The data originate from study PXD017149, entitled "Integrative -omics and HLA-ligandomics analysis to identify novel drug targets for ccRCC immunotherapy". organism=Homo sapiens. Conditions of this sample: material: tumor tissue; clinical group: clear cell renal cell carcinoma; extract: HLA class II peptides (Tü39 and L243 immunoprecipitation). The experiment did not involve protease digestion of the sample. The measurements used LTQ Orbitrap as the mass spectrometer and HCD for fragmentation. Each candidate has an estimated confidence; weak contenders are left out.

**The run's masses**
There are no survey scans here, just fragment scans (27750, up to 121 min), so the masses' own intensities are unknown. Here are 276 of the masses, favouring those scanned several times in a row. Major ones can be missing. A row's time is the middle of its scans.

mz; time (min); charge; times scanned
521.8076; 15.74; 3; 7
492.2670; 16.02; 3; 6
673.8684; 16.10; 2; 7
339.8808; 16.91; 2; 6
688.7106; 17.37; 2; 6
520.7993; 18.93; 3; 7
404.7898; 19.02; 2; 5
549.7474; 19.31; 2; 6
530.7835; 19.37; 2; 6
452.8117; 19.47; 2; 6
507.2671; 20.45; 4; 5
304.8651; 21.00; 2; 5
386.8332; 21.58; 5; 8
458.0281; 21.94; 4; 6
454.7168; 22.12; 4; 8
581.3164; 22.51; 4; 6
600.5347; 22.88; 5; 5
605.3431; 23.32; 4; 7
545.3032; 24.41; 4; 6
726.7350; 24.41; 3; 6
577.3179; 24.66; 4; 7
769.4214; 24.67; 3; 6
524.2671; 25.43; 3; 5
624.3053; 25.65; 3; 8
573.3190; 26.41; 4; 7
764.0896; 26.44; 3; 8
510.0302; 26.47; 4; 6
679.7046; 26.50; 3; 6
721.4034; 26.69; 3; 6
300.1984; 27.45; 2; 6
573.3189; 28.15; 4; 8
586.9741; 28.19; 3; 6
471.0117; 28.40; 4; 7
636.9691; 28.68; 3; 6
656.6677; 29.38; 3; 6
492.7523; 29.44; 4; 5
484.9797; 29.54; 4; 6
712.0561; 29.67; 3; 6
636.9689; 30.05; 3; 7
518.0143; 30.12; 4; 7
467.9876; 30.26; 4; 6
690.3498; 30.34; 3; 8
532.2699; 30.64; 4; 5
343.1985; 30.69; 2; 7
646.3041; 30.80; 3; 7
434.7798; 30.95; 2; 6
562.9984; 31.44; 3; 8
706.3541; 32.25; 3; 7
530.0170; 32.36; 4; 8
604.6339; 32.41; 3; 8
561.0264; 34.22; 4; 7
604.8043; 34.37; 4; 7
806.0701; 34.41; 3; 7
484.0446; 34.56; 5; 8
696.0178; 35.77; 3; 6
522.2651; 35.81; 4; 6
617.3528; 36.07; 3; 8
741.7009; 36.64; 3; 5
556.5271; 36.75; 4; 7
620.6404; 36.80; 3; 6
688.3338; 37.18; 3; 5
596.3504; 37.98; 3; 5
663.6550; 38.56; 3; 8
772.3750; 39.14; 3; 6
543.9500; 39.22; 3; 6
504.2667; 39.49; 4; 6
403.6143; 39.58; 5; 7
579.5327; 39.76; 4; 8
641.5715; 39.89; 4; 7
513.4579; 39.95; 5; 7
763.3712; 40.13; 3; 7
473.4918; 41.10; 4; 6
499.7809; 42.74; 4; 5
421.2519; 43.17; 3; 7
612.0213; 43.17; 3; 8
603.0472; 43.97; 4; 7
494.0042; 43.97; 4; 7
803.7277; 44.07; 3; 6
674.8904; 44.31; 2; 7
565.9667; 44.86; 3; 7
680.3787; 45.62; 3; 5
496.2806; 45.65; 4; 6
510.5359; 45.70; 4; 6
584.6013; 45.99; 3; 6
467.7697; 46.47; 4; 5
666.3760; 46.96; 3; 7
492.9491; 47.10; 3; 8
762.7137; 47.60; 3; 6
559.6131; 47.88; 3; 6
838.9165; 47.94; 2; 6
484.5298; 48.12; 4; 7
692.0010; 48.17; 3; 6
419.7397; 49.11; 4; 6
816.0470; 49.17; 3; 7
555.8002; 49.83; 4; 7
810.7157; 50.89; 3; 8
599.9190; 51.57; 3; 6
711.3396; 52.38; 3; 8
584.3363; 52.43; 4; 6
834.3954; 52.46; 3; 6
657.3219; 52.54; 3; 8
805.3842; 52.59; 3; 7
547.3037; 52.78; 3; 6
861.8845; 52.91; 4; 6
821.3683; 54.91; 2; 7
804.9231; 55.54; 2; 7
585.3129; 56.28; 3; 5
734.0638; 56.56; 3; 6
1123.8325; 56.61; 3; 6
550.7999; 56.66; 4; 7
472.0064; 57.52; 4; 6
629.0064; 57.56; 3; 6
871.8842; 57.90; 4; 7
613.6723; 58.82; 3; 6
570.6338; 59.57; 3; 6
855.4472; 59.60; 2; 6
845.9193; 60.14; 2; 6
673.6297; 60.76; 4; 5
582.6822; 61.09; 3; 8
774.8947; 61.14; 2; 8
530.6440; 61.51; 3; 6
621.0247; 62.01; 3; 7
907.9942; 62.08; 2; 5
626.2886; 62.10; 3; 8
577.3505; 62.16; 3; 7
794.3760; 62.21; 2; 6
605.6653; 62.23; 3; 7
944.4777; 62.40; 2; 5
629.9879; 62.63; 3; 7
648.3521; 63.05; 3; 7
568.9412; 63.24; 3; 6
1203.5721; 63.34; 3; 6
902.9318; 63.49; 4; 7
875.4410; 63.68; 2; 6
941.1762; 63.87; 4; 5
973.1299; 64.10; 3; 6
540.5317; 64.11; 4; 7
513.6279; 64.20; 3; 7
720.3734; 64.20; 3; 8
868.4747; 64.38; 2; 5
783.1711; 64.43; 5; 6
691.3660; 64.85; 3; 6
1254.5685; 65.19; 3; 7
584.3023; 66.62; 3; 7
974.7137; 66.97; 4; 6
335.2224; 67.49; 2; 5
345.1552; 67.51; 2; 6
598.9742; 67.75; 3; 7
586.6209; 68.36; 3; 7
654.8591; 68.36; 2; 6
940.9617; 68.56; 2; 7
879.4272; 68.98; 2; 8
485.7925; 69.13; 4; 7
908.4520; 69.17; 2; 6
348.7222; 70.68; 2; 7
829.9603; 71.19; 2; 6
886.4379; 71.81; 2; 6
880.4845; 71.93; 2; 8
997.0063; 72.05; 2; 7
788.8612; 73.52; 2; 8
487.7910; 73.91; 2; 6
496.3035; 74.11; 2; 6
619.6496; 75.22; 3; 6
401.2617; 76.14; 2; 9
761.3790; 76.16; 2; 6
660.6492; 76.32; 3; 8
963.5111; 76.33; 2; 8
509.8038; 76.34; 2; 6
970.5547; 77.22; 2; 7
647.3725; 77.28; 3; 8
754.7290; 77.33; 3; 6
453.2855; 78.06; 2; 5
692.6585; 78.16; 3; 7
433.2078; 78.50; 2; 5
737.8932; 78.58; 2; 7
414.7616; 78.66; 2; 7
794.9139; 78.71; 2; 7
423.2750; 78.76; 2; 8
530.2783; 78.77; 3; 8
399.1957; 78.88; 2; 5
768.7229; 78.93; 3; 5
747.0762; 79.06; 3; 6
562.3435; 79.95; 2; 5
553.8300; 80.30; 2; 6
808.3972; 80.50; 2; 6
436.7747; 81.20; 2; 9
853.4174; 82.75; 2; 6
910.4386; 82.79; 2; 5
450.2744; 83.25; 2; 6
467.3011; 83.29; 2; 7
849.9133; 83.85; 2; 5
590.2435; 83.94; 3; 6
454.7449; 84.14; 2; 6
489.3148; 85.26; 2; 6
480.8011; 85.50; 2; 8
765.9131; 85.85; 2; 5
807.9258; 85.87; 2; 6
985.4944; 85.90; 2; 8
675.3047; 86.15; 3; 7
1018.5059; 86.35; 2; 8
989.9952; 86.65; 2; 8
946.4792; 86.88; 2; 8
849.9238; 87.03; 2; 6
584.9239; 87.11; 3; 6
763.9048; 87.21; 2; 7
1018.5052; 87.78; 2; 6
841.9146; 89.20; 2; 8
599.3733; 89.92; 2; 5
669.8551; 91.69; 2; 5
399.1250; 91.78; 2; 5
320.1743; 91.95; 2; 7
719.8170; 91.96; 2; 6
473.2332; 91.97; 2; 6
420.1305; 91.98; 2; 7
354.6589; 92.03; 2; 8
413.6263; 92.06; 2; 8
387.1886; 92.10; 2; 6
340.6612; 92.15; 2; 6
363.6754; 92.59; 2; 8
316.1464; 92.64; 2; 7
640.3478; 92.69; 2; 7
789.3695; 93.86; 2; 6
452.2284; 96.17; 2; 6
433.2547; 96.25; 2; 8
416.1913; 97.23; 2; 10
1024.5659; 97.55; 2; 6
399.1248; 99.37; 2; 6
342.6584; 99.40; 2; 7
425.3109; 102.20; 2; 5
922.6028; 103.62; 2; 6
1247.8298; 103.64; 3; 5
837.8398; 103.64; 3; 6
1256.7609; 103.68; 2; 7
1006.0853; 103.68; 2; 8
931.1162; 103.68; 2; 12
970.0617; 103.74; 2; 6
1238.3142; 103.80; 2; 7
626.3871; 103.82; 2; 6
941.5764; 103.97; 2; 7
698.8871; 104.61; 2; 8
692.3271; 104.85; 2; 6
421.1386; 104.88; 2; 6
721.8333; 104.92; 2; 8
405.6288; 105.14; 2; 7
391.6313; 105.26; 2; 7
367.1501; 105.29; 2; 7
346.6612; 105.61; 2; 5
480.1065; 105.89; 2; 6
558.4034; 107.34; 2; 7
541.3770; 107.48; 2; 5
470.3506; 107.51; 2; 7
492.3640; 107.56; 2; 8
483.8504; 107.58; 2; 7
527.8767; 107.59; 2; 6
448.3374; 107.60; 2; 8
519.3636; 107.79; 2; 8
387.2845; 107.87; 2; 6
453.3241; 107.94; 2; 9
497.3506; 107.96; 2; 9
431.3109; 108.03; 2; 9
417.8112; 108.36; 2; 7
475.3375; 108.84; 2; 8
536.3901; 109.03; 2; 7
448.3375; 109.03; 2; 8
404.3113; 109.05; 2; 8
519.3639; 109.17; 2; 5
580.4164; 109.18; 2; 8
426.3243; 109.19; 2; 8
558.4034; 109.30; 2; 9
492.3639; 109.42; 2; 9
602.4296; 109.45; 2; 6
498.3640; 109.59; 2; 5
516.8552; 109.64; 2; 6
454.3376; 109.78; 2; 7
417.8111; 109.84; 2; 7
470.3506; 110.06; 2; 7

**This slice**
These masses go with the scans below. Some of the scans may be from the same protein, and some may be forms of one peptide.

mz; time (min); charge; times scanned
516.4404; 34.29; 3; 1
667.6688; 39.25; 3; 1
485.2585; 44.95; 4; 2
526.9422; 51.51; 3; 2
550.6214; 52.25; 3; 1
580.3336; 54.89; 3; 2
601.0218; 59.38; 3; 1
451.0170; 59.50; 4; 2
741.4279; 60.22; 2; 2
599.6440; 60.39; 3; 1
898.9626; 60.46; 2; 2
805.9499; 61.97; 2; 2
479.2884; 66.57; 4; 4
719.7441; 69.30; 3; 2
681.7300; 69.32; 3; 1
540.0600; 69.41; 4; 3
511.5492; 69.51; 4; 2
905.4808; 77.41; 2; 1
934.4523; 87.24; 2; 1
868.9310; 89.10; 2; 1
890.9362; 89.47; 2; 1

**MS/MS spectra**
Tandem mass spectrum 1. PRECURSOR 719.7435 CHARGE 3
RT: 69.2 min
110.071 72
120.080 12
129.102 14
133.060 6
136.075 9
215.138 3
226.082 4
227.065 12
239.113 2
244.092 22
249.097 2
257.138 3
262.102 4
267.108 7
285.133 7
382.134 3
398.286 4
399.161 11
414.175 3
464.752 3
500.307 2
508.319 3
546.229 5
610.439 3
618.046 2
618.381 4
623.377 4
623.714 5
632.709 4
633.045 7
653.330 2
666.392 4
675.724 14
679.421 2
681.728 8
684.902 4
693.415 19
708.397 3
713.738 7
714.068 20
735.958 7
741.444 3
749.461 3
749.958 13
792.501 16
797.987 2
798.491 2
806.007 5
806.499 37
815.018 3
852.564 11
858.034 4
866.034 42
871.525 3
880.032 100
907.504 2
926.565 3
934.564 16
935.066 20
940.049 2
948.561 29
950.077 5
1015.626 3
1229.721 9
Identified fragments: 110.071 Imm-H, 120.080 Imm-F, 133.060 y_1, 136.075 Imm-Y, 239.113 int. HE-CO, 244.092 y_2-H2O, 249.097 int. HE-H2O, 257.138 int. FH-CO, 262.102 y_2, 267.108 int. HE, 285.133 int. FH, 382.134 y_3-NH3, 398.286 b_3, 399.161 y_3, 414.175 int. FHE, 464.752 y_7++, 508.319 b_8++, 546.229 y_4, 610.439 b_5, 653.330 y_10++, 684.902 b_11-NH3++, 693.415 b_11++, 713.738 prec-H2O+++, 714.068 prec-NH3+++, 741.444 b_12-NH3++, 749.958 b_12++, 797.987 b_13-NH3++, 798.491 b_13-NH3++ isotope, 806.499 b_13++, 852.564 b_7, 871.525 b_14-NH3++, 880.032 b_14++, 940.049 b_15-NH3++, 948.561 b_15++, 1015.626 b_8, 1229.721 b_10
Proposed peptides:
#1 LKRIVIEYVDRIIFHEN (confidence 99%)
Source protein: Complement factor I (CFI, P05156)

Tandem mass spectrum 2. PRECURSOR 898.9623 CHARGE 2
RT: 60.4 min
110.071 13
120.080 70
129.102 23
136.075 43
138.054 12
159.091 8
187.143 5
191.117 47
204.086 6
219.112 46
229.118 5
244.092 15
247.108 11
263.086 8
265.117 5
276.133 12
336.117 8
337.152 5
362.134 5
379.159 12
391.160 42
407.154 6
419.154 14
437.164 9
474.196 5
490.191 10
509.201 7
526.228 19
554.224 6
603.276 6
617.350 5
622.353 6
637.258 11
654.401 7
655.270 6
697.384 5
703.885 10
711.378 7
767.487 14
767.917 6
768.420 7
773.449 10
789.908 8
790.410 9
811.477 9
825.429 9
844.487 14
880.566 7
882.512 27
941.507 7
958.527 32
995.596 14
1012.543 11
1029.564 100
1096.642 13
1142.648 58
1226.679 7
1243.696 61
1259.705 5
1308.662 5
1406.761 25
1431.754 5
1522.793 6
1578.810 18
Identified fragments: 120.080 Imm-F, 136.075 Imm-Y, 191.117 a_2, 219.112 b_2, 229.118 int. ID, 244.092 int. AGD, 247.108 int. YT-H2O, 263.086 y_2, 265.117 int. YT, 276.133 b_3, 336.117 int. GDY, 391.160 b_4, 407.154 int. AGDY, 437.164 int. GDYT, 526.228 a_5, 554.224 b_5, 617.350 y_5, 622.353 y_11++, 637.258 b_6-H2O, 655.270 b_6, 703.885 y_12++, 711.378 b_13++, 767.917 b_14++, 768.420 b_14++ isotope, 773.449 y_6, 789.908 y_14++, 790.410 y_14++ isotope, 825.429 b_15++, 844.487 y_7, 941.507 y_8-NH3, 958.527 y_8, 1012.543 y_9-NH3, 1029.564 y_9, 1142.648 y_10, 1226.679 y_11-NH3, 1243.696 y_11, 1308.662 b_12, 1406.761 y_12, 1578.810 y_14
Proposed peptides:
#1 FAGDYTIANARKLIDE (confidence 99%)
Source protein: Protein XRP2 (RP2, O75695)

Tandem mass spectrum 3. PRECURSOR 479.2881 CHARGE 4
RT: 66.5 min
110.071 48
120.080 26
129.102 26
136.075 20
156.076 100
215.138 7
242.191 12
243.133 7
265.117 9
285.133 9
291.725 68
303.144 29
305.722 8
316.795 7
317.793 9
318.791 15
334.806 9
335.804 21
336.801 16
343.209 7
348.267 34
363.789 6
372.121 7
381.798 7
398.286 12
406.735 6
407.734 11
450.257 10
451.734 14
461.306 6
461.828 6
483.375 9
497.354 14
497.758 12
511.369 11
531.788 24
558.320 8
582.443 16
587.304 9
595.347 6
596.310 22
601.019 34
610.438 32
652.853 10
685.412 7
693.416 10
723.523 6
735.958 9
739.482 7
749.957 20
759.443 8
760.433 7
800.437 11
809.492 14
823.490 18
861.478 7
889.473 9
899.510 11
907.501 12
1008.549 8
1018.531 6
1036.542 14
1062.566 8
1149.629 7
Relative to scan 1, the neutral mass is about 243.09 Da lighter. Shared peaks include scan 1's b_3, b_5, b_11++ and b_12++. Shifted by that mass, divided by the ion's charge: scan 1's y_3 to 156.076 (y_1 here), y_4 to 303.144 (y_2 here), y_7++ to 343.209 (y_5++ here), y_10++ to 531.788 (y_8++ here).
Identified fragments: 110.071 Imm-H, 120.080 Imm-F, 136.075 Imm-Y, 156.076 y_1, 215.138 int. IE-CO, 243.133 int. IE, 285.133 y_2-H2O, 303.144 y_2, 305.722 b_5++, 343.209 y_5++, 398.286 b_3, 450.257 y_7++, 483.375 a_4, 497.354 int. KRIV, 511.369 b_4, 531.788 y_8++, 558.320 y_13+++, 582.443 a_5, 587.304 y_9-H2O++, 596.310 y_9++, 601.019 y_14+++, 610.438 b_5, 652.853 y_10++, 685.412 y_5, 693.416 b_11++, 723.523 b_6, 749.957 b_12++, 800.437 y_6, 899.510 y_7, 1062.566 y_8
Proposed peptides:
#1 LKRIVIEYVDRIIFH (confidence 99%)
Source protein: Complement factor I (CFI, P05156)

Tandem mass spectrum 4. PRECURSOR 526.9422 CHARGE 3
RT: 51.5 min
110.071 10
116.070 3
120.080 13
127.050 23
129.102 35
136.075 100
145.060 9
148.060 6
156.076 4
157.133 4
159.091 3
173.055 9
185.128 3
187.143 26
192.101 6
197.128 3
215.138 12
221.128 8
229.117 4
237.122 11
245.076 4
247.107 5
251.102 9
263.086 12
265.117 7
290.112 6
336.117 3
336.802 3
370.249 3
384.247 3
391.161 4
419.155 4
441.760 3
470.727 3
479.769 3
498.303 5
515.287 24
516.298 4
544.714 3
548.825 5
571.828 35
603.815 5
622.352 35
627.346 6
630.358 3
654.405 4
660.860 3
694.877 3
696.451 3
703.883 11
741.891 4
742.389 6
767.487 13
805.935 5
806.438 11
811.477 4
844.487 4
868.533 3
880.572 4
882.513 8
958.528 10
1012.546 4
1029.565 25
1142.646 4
Relative to scan 2, the neutral mass is about 218.11 Da lighter. Shared peaks include scan 2's y_2, y_7, y_8, y_9, y_10, y_11++ and y_12++. Shifted by that mass: scan 2's b_4 to 173.055 (b_2 here), b_5 to 336.117 (b_3 here).
Identified fragments: 136.075 Imm-Y, 145.060 a_2, 148.060 y_1, 157.133 int. IA-CO, 173.055 b_2, 185.128 int. IA, 187.143 int. TI-CO, 197.128 int. TI-H2O, 215.138 int. TI, 229.117 int. ID, 237.122 int. YT-CO, 245.076 y_2-H2O, 247.107 int. YT-H2O, 263.086 y_2, 265.117 int. YT, 336.117 b_3, 419.155 b_4-H2O, 479.769 y_8++, 515.287 y_9++, 571.828 y_10++, 622.352 y_11++, 694.877 y_12-H2O++, 703.883 y_12++, 844.487 y_7, 958.528 y_8, 1012.546 y_9-NH3, 1029.565 y_9, 1142.646 y_10
Proposed peptides:
#1 GDYTIANARKLIDE (confidence 99%)
Source protein: Protein XRP2 (RP2, O75695)

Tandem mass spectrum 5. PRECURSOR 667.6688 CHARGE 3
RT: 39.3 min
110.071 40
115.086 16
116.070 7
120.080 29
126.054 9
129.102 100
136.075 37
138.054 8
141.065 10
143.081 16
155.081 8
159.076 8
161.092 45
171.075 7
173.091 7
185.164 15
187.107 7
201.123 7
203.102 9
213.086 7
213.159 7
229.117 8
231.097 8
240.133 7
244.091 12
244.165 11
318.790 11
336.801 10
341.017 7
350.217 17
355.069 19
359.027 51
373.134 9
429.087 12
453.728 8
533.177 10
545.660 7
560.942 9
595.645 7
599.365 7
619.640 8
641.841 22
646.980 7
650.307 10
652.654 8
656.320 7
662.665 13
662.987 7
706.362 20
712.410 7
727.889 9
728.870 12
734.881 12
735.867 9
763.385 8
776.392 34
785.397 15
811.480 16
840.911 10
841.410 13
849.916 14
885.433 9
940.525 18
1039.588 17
Identified fragments: 110.071 Imm-H, 120.080 Imm-F, 143.081 y_2-H2O, 161.092 y_2, 185.164 a_2, 213.159 b_2, 350.217 b_3, 373.134 int. NEE, 641.841 b_11++, 706.362 b_12++, 712.410 b_6, 734.881 b_13++, 776.392 b_14-H2O++, 785.397 b_14++, 811.480 b_7, 840.911 b_15-H2O++, 841.410 b_15-NH3++, 849.916 b_15++, 885.433 b_16++, 940.525 b_8, 1039.588 b_9
Proposed peptides:
#1 IVHKSFVEVNEEGTEAAAA (confidence 99%)
Source protein: Leukocyte elastase inhibitor (SERPINB1, P30740)

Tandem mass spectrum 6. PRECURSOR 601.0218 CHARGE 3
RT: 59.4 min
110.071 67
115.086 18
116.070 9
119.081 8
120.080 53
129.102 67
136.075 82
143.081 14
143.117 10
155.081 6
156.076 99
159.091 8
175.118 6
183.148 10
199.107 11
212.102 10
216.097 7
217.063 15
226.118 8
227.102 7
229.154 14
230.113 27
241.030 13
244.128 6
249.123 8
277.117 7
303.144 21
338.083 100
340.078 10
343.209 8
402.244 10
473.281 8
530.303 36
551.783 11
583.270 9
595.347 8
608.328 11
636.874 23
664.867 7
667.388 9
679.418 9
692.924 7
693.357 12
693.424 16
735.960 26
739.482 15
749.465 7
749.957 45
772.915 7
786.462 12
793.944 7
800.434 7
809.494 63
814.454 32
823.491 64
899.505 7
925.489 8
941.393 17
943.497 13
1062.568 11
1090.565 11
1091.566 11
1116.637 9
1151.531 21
Against scan 3, this peptide measures about 113.08 Da lighter. Recurring here: scan 3's y_1, y_2, y_5++, y_6, y_7 and y_8. Moved by the same mass, divided by the ion's charge: that scan's b_11++ to 636.874 (b_10++ here).
Identified fragments: 110.071 Imm-H, 120.080 Imm-F, 136.075 Imm-Y, 156.076 y_1, 303.144 y_2, 343.209 y_5++, 595.347 prec-NH3+++, 636.874 b_10++, 739.482 b_6, 749.957 b_12++, 800.434 y_6, 823.491 b_13++, 899.505 y_7, 1062.568 y_8, 1116.637 b_9
Proposed peptides:
#1 KRIVIEYVDRIIFH (confidence 99%)
Source protein: Complement factor I (CFI, P05156)

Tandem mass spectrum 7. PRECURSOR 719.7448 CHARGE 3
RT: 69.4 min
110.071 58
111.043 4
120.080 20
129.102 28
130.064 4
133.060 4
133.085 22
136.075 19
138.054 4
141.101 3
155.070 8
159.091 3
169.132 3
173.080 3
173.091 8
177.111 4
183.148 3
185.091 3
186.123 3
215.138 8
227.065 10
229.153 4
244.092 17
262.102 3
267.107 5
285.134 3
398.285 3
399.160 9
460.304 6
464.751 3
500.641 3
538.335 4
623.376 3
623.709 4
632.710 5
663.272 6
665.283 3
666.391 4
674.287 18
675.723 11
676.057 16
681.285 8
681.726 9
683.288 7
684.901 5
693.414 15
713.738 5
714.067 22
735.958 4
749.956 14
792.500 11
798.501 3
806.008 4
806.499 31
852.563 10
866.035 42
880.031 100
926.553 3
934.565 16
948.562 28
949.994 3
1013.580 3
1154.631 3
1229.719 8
The same precursor as scan 1 and at about the same time. The peaks in common include scan 1's b_12++, b_13++, b_14++, b_15++, y_1, y_2, y_3 and y_7++.
Identified fragments: 110.071 Imm-H, 120.080 Imm-F, 133.060 y_1, 136.075 Imm-Y, 244.092 y_2-H2O, 262.102 y_2, 267.107 int. HE, 285.134 int. FH, 398.285 b_3, 399.160 y_3, 464.751 y_7++, 684.901 b_11-NH3++, 693.414 b_11++, 713.738 prec-H2O+++, 714.067 prec-NH3+++, 749.956 b_12++, 806.499 b_13++, 852.563 b_7, 880.031 b_14++, 948.562 b_15++, 1229.719 b_10
Proposed peptides:
#1 LKRIVIEYVDRIIFHEN (confidence 99%)
Source protein: Complement factor I (CFI, P05156)

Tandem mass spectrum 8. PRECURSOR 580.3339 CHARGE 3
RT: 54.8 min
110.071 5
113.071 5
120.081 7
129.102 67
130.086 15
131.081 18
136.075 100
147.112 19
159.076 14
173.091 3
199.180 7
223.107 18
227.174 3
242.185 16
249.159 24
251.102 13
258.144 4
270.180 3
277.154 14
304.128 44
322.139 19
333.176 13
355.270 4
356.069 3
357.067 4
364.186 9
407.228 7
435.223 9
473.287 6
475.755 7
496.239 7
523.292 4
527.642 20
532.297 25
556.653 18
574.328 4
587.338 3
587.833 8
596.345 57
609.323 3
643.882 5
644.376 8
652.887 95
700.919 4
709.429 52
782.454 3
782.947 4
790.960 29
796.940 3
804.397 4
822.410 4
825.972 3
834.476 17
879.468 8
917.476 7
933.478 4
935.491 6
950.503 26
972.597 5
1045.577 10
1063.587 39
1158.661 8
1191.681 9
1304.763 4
Identified fragments: 129.102 y_1-H2O, 130.086 y_1-NH3, 131.081 a_2, 136.075 Imm-Y, 147.112 y_1, 159.076 b_2, 199.180 int. IL-CO, 223.107 int. SY-CO, 227.174 int. IL, 242.185 int. LK, 249.159 int. YI-CO, 251.102 int. SY, 258.144 y_2-H2O, 277.154 int. YI, 304.128 b_3-H2O, 322.139 b_3, 333.176 y_3, 355.270 int. ILK, 364.186 int. SYI, 407.228 a_4, 435.223 b_4, 473.287 y_12+++, 475.755 y_8++, 496.239 y_4, 523.292 y_9-H2O++, 527.642 y_13+++, 532.297 y_9++, 556.653 y_14+++, 574.328 prec-H2O+++, 587.338 y_10-H2O++, 587.833 y_10-NH3++, 596.345 y_10++, 609.323 y_5, 643.882 y_11-H2O++, 644.376 y_11-NH3++, 652.887 y_11++, 700.919 y_12-NH3++, 709.429 y_12++, 782.454 y_13-NH3++, 790.960 y_13++, 796.940 b_14++, 834.476 y_14++, 879.468 y_7, 933.478 y_8-NH3, 950.503 y_8, 1045.577 y_9-H2O, 1063.587 y_9, 1191.681 y_10, 1304.763 y_11
Proposed peptides:
#1 ASYILKLANRLYGEK (confidence 99%)
Source protein: Leukocyte elastase inhibitor (SERPINB1, P30740)

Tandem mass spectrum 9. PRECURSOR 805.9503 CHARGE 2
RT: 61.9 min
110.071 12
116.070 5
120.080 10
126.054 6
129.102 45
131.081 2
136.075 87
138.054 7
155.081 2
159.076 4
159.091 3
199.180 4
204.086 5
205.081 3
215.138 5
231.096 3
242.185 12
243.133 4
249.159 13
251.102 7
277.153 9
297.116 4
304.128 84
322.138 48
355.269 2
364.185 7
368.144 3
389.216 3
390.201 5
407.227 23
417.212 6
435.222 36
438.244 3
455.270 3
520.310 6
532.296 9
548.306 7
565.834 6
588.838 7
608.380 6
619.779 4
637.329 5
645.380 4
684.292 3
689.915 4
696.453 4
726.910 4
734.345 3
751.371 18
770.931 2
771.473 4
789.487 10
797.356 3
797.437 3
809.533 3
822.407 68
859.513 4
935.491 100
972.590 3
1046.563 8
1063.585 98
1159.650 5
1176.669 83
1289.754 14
Relative to scan 8, this peptide measures about 128.09 Da lighter. The peaks in common include that scan's b_2, b_3 and b_4. Shifted by that mass: that scan's y_3 to 205.081 (y_2 here), y_4 to 368.144 (y_3 here), y_7 to 751.371 (y_6 here), y_8 to 822.407 (y_7 here), y_9 to 935.491 (y_8 here).
Identified fragments: 131.081 a_2, 136.075 Imm-Y, 159.076 b_2, 205.081 y_2, 242.185 int. LK, 249.159 int. YI-CO, 251.102 int. SY, 277.153 int. YI, 304.128 b_3-H2O, 322.138 b_3, 355.269 int. ILK, 364.185 int. SYI, 368.144 y_3, 407.227 a_4, 417.212 b_4-H2O, 435.222 b_4, 455.270 int. LANR, 520.310 a_5, 532.296 y_9++, 548.306 b_5, 565.834 b_10++, 588.838 y_10++, 637.329 y_5, 645.380 y_11++, 726.910 y_12++, 734.345 y_6-NH3, 751.371 y_6, 771.473 b_7-H2O, 789.487 b_7, 797.437 prec-NH3++, 822.407 y_7, 935.491 y_8, 1046.563 y_9-NH3, 1063.585 y_9, 1159.650 y_10-NH3, 1176.669 y_10, 1289.754 y_11
Proposed peptides:
#1 ASYILKLANRLYGE (confidence 99%)
Source protein: Leukocyte elastase inhibitor (SERPINB1, P30740)

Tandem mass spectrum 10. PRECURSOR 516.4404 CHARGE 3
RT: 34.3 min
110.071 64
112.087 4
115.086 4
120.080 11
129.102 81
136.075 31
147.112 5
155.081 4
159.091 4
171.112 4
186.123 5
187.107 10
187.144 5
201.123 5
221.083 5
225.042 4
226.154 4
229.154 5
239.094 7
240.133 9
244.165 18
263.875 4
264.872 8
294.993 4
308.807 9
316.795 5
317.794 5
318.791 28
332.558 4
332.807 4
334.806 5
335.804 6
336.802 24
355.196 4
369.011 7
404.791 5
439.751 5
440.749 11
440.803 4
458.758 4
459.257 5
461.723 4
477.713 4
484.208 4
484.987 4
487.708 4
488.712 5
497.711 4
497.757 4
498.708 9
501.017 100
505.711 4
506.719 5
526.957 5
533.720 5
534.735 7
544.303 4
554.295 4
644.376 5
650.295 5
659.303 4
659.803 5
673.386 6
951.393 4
Identified fragments: -
Proposed peptides: no reliable match

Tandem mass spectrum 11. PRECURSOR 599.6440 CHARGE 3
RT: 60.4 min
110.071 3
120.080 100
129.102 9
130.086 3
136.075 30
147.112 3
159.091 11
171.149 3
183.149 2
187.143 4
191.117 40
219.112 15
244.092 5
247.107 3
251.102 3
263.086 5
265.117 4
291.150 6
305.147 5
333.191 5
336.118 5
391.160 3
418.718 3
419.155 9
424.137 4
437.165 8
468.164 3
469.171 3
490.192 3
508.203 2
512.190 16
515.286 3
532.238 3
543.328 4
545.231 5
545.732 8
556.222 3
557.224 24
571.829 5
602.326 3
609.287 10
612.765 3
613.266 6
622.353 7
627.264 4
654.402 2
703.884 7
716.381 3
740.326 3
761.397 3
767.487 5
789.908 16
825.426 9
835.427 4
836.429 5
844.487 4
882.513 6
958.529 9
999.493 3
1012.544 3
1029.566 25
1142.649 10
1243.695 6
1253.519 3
Same neutral mass as scan 2, at another charge and at about the same time. The peaks in common include that scan's y_7, y_8, y_9, y_10, y_11, y_11++, y_12++ and y_14++.
Identified fragments: 120.080 Imm-F, 136.075 Imm-Y, 191.117 a_2, 219.112 b_2, 244.092 int. AGD, 247.107 int. YT-H2O, 263.086 y_2, 265.117 int. YT, 336.118 int. GDY, 391.160 b_4, 437.165 int. GDYT, 515.286 y_9++, 571.829 y_10++, 622.353 y_11++, 703.884 y_12++, 761.397 y_13++, 789.908 y_14++, 825.426 b_15++, 844.487 y_7, 958.529 y_8, 1012.544 y_9-NH3, 1029.566 y_9, 1142.649 y_10, 1243.695 y_11
Proposed peptides:
#1 FAGDYTIANARKLIDE (confidence 99%)
Source protein: Protein XRP2 (RP2, O75695)

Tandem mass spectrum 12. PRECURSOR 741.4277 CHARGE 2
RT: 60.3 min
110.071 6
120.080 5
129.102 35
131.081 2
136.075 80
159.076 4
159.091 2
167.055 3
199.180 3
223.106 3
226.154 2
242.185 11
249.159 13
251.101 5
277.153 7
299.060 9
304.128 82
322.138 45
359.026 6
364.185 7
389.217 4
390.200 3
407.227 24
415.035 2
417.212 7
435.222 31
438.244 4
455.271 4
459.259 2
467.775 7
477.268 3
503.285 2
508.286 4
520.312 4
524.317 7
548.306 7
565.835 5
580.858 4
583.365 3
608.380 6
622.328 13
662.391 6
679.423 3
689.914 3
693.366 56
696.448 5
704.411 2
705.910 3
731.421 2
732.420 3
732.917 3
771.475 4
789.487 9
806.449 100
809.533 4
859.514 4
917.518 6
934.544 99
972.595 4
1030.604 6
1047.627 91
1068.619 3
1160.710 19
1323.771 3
Compared with scan 9, this peptide measures about 129.05 Da lighter. The peaks in common include that scan's b_2, b_3, b_4, b_5, b_7 and b_10++. Moved by the same mass: scan 9's y_5 to 508.286 (y_4 here), y_6 to 622.328 (y_5 here), y_7 to 693.366 (y_6 here), y_8 to 806.449 (y_7 here), y_9 to 934.544 (y_8 here).
Identified fragments: 131.081 a_2, 136.075 Imm-Y, 159.076 b_2, 223.106 int. SY-CO, 242.185 int. LK, 249.159 int. YI-CO, 251.101 int. SY, 277.153 int. YI, 304.128 b_3-H2O, 322.138 b_3, 364.185 int. SYI, 407.227 a_4, 417.212 b_4-H2O, 435.222 b_4, 455.271 int. LANR, 459.259 y_8-NH3++, 467.775 y_8++, 477.268 int. SYIL, 508.286 y_4, 520.312 a_5, 524.317 y_9++, 548.306 b_5, 565.835 b_10++, 580.858 y_10++, 622.328 y_5, 662.391 y_11++, 693.366 y_6, 705.910 y_12++, 732.420 prec-H2O++, 732.917 prec-NH3++, 771.475 b_7-H2O, 789.487 b_7, 806.449 y_7, 917.518 y_8-NH3, 934.544 y_8, 1030.604 y_9-NH3, 1047.627 y_9, 1160.710 y_10, 1323.771 y_11
Proposed peptides:
#1 ASYILKLANRLYG (confidence 99%)
Source protein: Leukocyte elastase inhibitor (SERPINB1, P30740)

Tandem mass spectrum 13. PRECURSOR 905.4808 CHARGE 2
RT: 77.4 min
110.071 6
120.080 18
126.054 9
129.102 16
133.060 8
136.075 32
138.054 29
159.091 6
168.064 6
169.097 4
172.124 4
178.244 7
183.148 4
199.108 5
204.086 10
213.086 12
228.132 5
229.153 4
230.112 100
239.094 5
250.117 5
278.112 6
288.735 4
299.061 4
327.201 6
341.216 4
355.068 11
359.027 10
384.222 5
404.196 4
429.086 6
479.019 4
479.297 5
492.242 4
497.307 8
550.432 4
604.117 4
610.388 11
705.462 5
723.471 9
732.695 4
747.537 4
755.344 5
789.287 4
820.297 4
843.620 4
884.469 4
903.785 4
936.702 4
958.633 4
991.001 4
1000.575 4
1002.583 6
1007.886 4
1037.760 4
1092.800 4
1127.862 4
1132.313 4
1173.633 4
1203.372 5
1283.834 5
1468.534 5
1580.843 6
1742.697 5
Identified fragments: 120.080 Imm-F, 133.060 y_1, 136.075 Imm-Y, 199.108 int. PT, 213.086 y_2-NH3, 228.132 a_3, 230.112 y_2, 250.117 int. NY-CO, 278.112 int. NY, 327.201 int. PTK, 341.216 int. LLN, 384.222 b_4, 479.297 b_5-H2O, 492.242 y_4, 497.307 b_5, 610.388 b_6, 705.462 b_7-H2O, 723.471 b_7, 1000.575 b_9, 1580.843 b_14
Proposed peptides:
#1 GPTKILLNYFGNYVPN (confidence 99%)
Source protein: Procollagen-lysine,2-oxoglutarate 5-dioxygenase 2 (PLOD2, O00469)

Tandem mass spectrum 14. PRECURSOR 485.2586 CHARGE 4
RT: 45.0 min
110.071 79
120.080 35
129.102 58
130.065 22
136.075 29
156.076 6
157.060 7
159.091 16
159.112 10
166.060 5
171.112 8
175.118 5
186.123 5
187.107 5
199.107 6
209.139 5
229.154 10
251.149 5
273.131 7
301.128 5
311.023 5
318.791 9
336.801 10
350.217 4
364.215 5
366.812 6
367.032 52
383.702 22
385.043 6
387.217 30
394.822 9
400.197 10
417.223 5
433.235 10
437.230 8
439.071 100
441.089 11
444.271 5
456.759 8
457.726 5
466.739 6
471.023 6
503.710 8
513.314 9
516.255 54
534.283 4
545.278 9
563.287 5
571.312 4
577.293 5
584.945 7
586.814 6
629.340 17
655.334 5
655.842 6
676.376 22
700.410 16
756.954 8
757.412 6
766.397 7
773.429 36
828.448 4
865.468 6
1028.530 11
Identified fragments: 110.071 Imm-H, 120.080 Imm-F, 136.075 Imm-Y, 229.154 y_2, 251.149 int. IH, 301.128 int. YH, 350.217 int. IHV, 383.702 b_6++, 387.217 y_6++, 400.197 int. HVY, 417.223 int. PYR, 433.235 b_7++, 437.230 y_10+++, 513.314 y_4, 516.255 b_4, 545.278 int. PYRQ, 586.814 y_9++, 629.340 b_5, 655.334 y_10++, 655.842 y_10++ isotope, 676.376 y_5, 766.397 b_6, 773.429 y_6, 865.468 b_7, 1028.530 b_8
Proposed peptides:
#1 RPFDIHVYHPYRQPI (confidence 99%)
Source protein: Low-density lipoprotein receptor-related protein 2 (LRP2, P98164)

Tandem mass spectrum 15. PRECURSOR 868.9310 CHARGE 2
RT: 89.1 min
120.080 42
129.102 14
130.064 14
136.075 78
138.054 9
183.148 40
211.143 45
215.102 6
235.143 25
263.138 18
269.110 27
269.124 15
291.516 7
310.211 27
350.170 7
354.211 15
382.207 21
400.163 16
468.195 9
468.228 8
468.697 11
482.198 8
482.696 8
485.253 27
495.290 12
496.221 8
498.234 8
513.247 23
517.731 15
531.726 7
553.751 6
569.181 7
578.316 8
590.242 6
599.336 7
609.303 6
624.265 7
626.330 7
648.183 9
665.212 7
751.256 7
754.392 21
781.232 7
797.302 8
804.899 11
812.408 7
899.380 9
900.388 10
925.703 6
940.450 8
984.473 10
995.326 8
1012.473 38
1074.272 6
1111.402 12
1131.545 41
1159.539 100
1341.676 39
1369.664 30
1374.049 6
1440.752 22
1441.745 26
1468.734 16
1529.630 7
Identified fragments: 120.080 Imm-F, 136.075 Imm-Y, 269.110 y_2, 310.211 int. PIV, 350.170 y_3-H2O, 498.234 b_8-NH3++, 578.316 y_5, 899.380 b_7, 984.473 a_8, 1012.473 b_8, 1159.539 b_9, 1341.676 a_11, 1369.664 b_11, 1468.734 b_12
Proposed peptides:
#1 DSEFRYTLFPIVYS (confidence 90%)
Source protein: Platelet-activating factor receptor (PTAFR, P25105)

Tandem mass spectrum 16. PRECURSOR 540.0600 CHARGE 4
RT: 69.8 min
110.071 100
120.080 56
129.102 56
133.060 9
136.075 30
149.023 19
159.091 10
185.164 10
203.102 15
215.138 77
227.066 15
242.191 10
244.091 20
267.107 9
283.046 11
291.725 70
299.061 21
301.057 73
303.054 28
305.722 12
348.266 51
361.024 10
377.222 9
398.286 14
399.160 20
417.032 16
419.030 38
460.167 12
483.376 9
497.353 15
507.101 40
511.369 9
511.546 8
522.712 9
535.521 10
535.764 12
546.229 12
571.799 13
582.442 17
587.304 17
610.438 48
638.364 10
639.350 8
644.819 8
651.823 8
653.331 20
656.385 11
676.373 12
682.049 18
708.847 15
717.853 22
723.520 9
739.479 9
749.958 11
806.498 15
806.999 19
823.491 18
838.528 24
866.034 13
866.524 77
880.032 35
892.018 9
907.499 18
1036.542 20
The same neutral mass as scan 7, at another charge and at about the same time. The peaks in common include that scan's b_3, b_12++, b_13++, b_14++, y_1 and y_3.
Identified fragments: 110.071 Imm-H, 120.080 Imm-F, 133.060 y_1, 136.075 Imm-Y, 244.091 y_2-H2O, 305.722 b_5++, 398.286 b_3, 399.160 y_3, 483.376 a_4, 497.353 int. KRIV, 511.369 b_4, 546.229 y_4, 571.799 y_9++, 582.442 a_5, 610.438 b_5, 639.350 y_15+++, 644.819 y_10-NH3++, 653.331 y_10++, 682.049 y_16+++, 708.847 y_11-H2O++, 717.853 y_11++, 723.520 b_6, 749.958 b_12++, 806.498 b_13++, 806.999 b_13++ isotope, 880.032 b_14++
Proposed peptides:
#1 LKRIVIEYVDRIIFHEN (confidence 99%)
Source protein: Complement factor I (CFI, P05156)

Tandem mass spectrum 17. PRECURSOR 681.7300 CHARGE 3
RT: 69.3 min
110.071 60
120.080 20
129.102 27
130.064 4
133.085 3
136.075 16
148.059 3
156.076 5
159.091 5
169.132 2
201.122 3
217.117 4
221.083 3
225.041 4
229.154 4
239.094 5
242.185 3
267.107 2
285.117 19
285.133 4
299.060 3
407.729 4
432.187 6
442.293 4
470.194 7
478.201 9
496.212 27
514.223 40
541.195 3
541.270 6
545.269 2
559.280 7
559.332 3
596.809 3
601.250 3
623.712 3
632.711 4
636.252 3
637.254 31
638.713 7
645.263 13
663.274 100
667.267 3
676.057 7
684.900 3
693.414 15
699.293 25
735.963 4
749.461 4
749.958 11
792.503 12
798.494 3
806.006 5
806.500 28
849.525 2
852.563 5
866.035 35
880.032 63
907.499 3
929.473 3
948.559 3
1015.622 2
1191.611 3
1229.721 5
Against scan 1, this peptide measures about 114.04 Da lighter. Shared peaks include scan 1's b_7, b_8, b_10, b_11++, b_12++, b_13++, b_14++ and b_15++. Moved by the same mass, divided by the ion's charge: that scan's y_2 to 148.059 (y_1 here), y_3 to 285.117 (y_2 here), y_4 to 432.187 (y_3 here), y_7++ to 407.729 (y_6++ here).
Identified fragments: 110.071 Imm-H, 120.080 Imm-F, 136.075 Imm-Y, 148.059 y_1, 242.185 b_2, 267.107 y_2-H2O, 285.117 y_2, 407.729 y_6++, 432.187 y_3, 545.269 y_4, 676.057 prec-NH3+++, 684.900 b_11-NH3++, 693.414 b_11++, 749.958 b_12++, 806.500 b_13++, 852.563 b_7, 880.032 b_14++, 929.473 y_7, 948.559 b_15++, 1015.622 b_8, 1191.611 y_9, 1229.721 b_10
Proposed peptides:
#1 LKRIVIEYVDRIIFHE (confidence 99%)
Source protein: Complement factor I (CFI, P05156)

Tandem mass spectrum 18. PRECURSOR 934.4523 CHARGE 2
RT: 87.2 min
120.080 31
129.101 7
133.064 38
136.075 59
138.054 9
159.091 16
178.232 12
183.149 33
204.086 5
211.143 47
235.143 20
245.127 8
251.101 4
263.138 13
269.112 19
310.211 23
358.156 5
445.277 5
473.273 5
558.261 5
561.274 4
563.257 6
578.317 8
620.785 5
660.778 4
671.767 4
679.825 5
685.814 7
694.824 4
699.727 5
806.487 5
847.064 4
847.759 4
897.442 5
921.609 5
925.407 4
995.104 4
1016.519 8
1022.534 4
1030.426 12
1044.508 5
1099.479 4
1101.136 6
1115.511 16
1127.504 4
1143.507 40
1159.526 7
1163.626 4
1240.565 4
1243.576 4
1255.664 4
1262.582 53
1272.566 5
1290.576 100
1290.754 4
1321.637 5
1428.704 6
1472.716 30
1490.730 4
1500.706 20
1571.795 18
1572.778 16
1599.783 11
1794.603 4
Against scan 15, this peptide measures about 131.04 Da heavier. Shared peaks include scan 15's y_2 and y_5. Shifted by that mass: that scan's b_7 to 1030.426 (b_8 here), b_8 to 1143.507 (b_9 here), b_9 to 1290.576 (b_10 here), b_11 to 1500.706 (b_12 here), b_12 to 1599.783 (b_13 here).
Identified fragments: 120.080 Imm-F, 136.075 Imm-Y, 251.101 y_2-H2O, 269.112 y_2, 310.211 int. PIV, 473.273 int. PIVY, 563.257 b_9-H2O++, 578.317 y_5, 1030.426 b_8, 1115.511 a_9, 1143.507 b_9, 1262.582 a_10, 1272.566 b_10-H2O, 1290.576 b_10, 1472.716 a_12, 1500.706 b_12, 1571.795 a_13, 1599.783 b_13
Proposed peptides:
#1 MDSEFRYTLFPIVYS (confidence 90%)
Source protein: Platelet-activating factor receptor (PTAFR, P25105)

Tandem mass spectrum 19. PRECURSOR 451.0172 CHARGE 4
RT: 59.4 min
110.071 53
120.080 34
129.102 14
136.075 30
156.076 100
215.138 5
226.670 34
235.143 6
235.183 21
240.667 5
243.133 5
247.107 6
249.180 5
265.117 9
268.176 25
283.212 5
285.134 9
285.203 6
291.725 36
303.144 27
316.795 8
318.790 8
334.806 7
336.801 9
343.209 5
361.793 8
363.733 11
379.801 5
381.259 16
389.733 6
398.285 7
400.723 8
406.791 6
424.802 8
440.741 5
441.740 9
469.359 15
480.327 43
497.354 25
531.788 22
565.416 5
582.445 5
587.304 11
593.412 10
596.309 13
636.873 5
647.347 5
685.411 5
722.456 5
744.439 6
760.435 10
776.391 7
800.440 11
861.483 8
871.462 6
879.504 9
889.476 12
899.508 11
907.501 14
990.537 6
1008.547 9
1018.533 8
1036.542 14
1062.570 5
Same neutral mass as scan 6, in a different charge state and at about the same time. The peaks in common include scan 6's b_10++, y_1, y_2, y_5++, y_6, y_7 and y_8.
Identified fragments: 110.071 Imm-H, 120.080 Imm-F, 136.075 Imm-Y, 156.076 y_1, 215.138 int. IE-CO, 240.667 b_4-NH3++, 243.133 int. IE, 249.180 b_4++, 268.176 b_2-NH3, 285.134 y_2-H2O, 285.203 b_2, 303.144 y_2, 343.209 y_5++, 381.259 b_3-NH3, 398.285 b_3, 400.723 y_6++, 441.740 y_7-NH3++, 469.359 a_4, 480.327 b_4-NH3, 497.354 b_4, 531.788 y_8++, 587.304 y_9-H2O++, 593.412 b_5-NH3, 596.309 y_9++, 636.873 b_10++, 685.411 y_5, 722.456 b_6-NH3, 800.440 y_6, 899.508 y_7, 1062.570 y_8
Proposed peptides:
#1 KRIVIEYVDRIIFH (confidence 99%)
Source protein: Complement factor I (CFI, P05156)

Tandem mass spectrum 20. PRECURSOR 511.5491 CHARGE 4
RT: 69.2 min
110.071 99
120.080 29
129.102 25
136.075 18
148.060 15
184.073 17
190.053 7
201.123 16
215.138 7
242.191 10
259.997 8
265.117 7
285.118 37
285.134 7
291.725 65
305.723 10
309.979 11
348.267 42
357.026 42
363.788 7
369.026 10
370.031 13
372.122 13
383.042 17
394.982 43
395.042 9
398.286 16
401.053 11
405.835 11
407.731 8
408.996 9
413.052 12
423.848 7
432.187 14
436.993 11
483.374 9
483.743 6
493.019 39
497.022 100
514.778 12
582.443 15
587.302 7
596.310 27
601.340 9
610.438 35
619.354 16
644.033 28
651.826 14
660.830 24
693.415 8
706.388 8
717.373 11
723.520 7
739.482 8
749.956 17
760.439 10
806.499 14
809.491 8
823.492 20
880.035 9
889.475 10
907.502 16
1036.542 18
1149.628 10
The same neutral mass as scan 17, in a different charge state and at about the same time. Shared peaks include that scan's b_11++, b_12++, b_13++, b_14++, y_1, y_2, y_3 and y_6++.
Identified fragments: 110.071 Imm-H, 120.080 Imm-F, 136.075 Imm-Y, 148.060 y_1, 285.118 y_2, 305.723 b_5++, 398.286 b_3, 407.731 y_6++, 432.187 y_3, 514.778 y_8++, 582.443 a_5, 587.302 y_9-H2O++, 596.310 y_9++, 601.340 y_14+++, 610.438 b_5, 644.033 y_15+++, 651.826 y_10-H2O++, 660.830 y_10++, 693.415 b_11++, 717.373 y_11++, 723.520 b_6, 749.956 b_12++, 806.499 b_13++, 880.035 b_14++
Proposed peptides:
#1 LKRIVIEYVDRIIFHE (confidence 99%)
Source protein: Complement factor I (CFI, P05156)

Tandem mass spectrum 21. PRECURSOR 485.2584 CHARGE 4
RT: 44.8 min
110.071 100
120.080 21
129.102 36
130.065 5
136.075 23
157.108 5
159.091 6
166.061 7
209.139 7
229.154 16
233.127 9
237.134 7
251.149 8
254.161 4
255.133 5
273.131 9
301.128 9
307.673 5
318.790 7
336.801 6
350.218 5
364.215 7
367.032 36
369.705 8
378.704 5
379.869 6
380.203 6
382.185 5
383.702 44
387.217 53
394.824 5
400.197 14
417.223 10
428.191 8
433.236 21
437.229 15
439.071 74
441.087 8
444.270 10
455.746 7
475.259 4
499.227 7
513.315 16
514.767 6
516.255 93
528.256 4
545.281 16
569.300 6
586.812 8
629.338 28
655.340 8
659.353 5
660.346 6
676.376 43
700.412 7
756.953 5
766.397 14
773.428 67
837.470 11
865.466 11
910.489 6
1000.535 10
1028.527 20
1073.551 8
The same precursor as scan 14 and at about the same time. The peaks in common include scan 14's y_2, y_4, y_5, y_6, y_6++, y_9++, y_10++ and y_10+++.
Identified fragments: 110.071 Imm-H, 120.080 Imm-F, 136.075 Imm-Y, 229.154 y_2, 237.134 b_2-NH3, 251.149 int. IH, 254.161 b_2, 273.131 int. YH-CO, 301.128 int. YH, 350.218 int. IHV, 378.704 y_6-NH3++, 383.702 b_6++, 387.217 y_6++, 400.197 int. HVY, 417.223 int. PYR, 433.236 b_7++, 437.229 y_10+++, 455.746 y_7++, 499.227 b_4-NH3, 513.315 y_4, 514.767 b_8++, 516.255 b_4, 545.281 int. PYRQ, 586.812 y_9++, 629.338 b_5, 655.340 y_10++, 659.353 y_5-NH3, 676.376 y_5, 766.397 b_6, 773.428 y_6, 837.470 a_7, 865.466 b_7, 910.489 y_7, 1000.535 a_8, 1028.527 b_8, 1073.551 y_8
Proposed peptides:
#1 RPFDIHVYHPYRQPI (confidence 99%)
Source protein: Low-density lipoprotein receptor-related protein 2 (LRP2, P98164)

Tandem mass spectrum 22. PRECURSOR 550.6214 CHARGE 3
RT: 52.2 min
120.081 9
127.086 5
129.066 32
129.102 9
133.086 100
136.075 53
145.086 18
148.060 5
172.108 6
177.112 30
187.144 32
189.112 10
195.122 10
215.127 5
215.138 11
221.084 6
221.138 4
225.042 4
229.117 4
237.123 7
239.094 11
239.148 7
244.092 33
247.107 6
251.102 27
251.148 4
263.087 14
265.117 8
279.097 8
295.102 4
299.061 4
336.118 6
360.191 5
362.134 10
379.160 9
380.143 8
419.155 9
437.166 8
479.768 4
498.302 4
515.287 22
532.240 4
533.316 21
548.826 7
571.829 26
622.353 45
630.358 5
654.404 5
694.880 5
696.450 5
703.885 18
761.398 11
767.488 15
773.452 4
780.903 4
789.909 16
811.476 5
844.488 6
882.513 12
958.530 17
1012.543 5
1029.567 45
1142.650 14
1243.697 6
Relative to scan 4, the neutral mass is about 71.04 Da heavier. Recurring here: scan 4's y_8, y_8++, y_9, y_9++, y_10, y_10++, y_11++ and y_12++. Moved by the same mass: scan 4's b_2 to 244.092 (b_3 here).
Identified fragments: 129.066 b_2, 136.075 Imm-Y, 148.060 y_1, 187.144 int. TI-CO, 215.138 int. TI, 229.117 int. ID, 237.123 int. YT-CO, 244.092 b_3, 247.107 int. YT-H2O, 251.102 int. DY-CO, 263.087 y_2, 265.117 int. YT, 279.097 int. DY, 336.118 int. GDY, 362.134 int. DYT-H2O, 380.143 int. DYT, 437.166 int. GDYT, 479.768 y_8++, 515.287 y_9++, 571.829 y_10++, 622.353 y_11++, 694.880 y_12-H2O++, 703.885 y_12++, 761.398 y_13++, 773.452 y_6, 780.903 y_14-H2O++, 789.909 y_14++, 844.488 y_7, 958.530 y_8, 1012.543 y_9-NH3, 1029.567 y_9, 1142.650 y_10, 1243.697 y_11
Proposed peptides:
#1 AGDYTIANARKLIDE (confidence 99%)
Source protein: Protein XRP2 (RP2, O75695)

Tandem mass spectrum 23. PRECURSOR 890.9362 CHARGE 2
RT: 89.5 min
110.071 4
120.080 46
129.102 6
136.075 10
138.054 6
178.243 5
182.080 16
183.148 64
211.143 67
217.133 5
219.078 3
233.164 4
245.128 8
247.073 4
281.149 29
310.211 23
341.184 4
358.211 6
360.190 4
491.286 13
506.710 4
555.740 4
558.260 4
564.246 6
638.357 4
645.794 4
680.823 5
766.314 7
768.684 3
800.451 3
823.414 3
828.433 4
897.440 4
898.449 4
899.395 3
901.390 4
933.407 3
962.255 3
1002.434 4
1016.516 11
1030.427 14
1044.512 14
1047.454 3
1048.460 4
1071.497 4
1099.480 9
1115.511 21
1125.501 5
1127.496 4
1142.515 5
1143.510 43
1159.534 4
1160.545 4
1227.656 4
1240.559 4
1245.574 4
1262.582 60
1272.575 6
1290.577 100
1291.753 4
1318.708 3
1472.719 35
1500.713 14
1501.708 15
Against scan 18, this peptide measures about 87.03 Da lighter. Recurring here: scan 18's b_8, b_9, b_10 and b_12. Moved by the same mass: that scan's y_2 to 182.080 (y_1 here), y_5 to 491.286 (y_4 here).
Identified fragments: 120.080 Imm-F, 136.075 Imm-Y, 182.080 y_1, 183.148 int. PI-CO, 211.143 int. PI, 217.133 int. FP-CO, 219.078 a_2, 245.128 int. FP, 247.073 b_2, 281.149 y_2, 310.211 int. PIV, 358.211 int. LFP, 491.286 y_4, 506.710 b_8-H2O++, 638.357 y_5, 645.794 b_10++, 766.314 b_6, 1002.434 a_8, 1030.427 b_8, 1115.511 a_9, 1125.501 b_9-H2O, 1143.510 b_9, 1262.582 a_10, 1272.575 b_10-H2O, 1290.577 b_10, 1318.708 y_10, 1472.719 a_12, 1500.713 b_12, 1501.708 b_12 isotope
Proposed peptides:
#1 MDSEFRYTLFPIVY (confidence 99%)
Source protein: Platelet-activating factor receptor (PTAFR, P25105)

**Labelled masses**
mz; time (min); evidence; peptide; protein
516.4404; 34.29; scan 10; unknown; -
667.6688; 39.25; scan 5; IVHKSFVEVNEEGTEAAAA; SERPINB1
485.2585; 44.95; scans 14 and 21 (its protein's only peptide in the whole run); RPFDIHVYHPYRQPI; LRP2 (rests on one peptide)
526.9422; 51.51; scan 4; GDYTIANARKLIDE; RP2
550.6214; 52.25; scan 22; AGDYTIANARKLIDE; RP2
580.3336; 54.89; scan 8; ASYILKLANRLYGEK; SERPINB1
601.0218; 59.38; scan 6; KRIVIEYVDRIIFH; CFI
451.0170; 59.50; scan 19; KRIVIEYVDRIIFH; CFI
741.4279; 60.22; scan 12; ASYILKLANRLYG; SERPINB1
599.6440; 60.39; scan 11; FAGDYTIANARKLIDE; RP2
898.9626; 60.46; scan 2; FAGDYTIANARKLIDE; RP2
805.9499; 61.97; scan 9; ASYILKLANRLYGE; SERPINB1
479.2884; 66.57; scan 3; LKRIVIEYVDRIIFH; CFI
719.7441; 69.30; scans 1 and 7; LKRIVIEYVDRIIFHEN; CFI
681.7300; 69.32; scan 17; LKRIVIEYVDRIIFHE; CFI
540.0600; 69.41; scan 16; LKRIVIEYVDRIIFHEN; CFI
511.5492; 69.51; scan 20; LKRIVIEYVDRIIFHE; CFI
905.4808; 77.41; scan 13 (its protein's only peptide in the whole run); GPTKILLNYFGNYVPN; PLOD2 (rests on one peptide)
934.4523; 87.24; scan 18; MDSEFRYTLFPIVYS; PTAFR
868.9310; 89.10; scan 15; DSEFRYTLFPIVYS; PTAFR
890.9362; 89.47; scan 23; MDSEFRYTLFPIVY; PTAFR

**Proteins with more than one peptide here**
- Scans 1, 3, 6, 7, 16, 17, 19 and 20: 4 peptides of Complement factor I (CFI, P05156). These scans cover residues 404-420 of its 583 residues.
- Scans 2, 4, 11 and 22: 3 peptides of Protein XRP2 (RP2, O75695). These scans cover residues 241-256 of its 350 residues.
- Scans 5, 8, 9 and 12: 4 peptides of Leukocyte elastase inhibitor (SERPINB1, P30740). These scans cover residues 82-96 and 318-336 of its 379 residues.
- Scans 15, 18 and 23: 3 peptides of Platelet-activating factor receptor (PTAFR, P25105). These scans cover residues 9-23 of its 342 residues.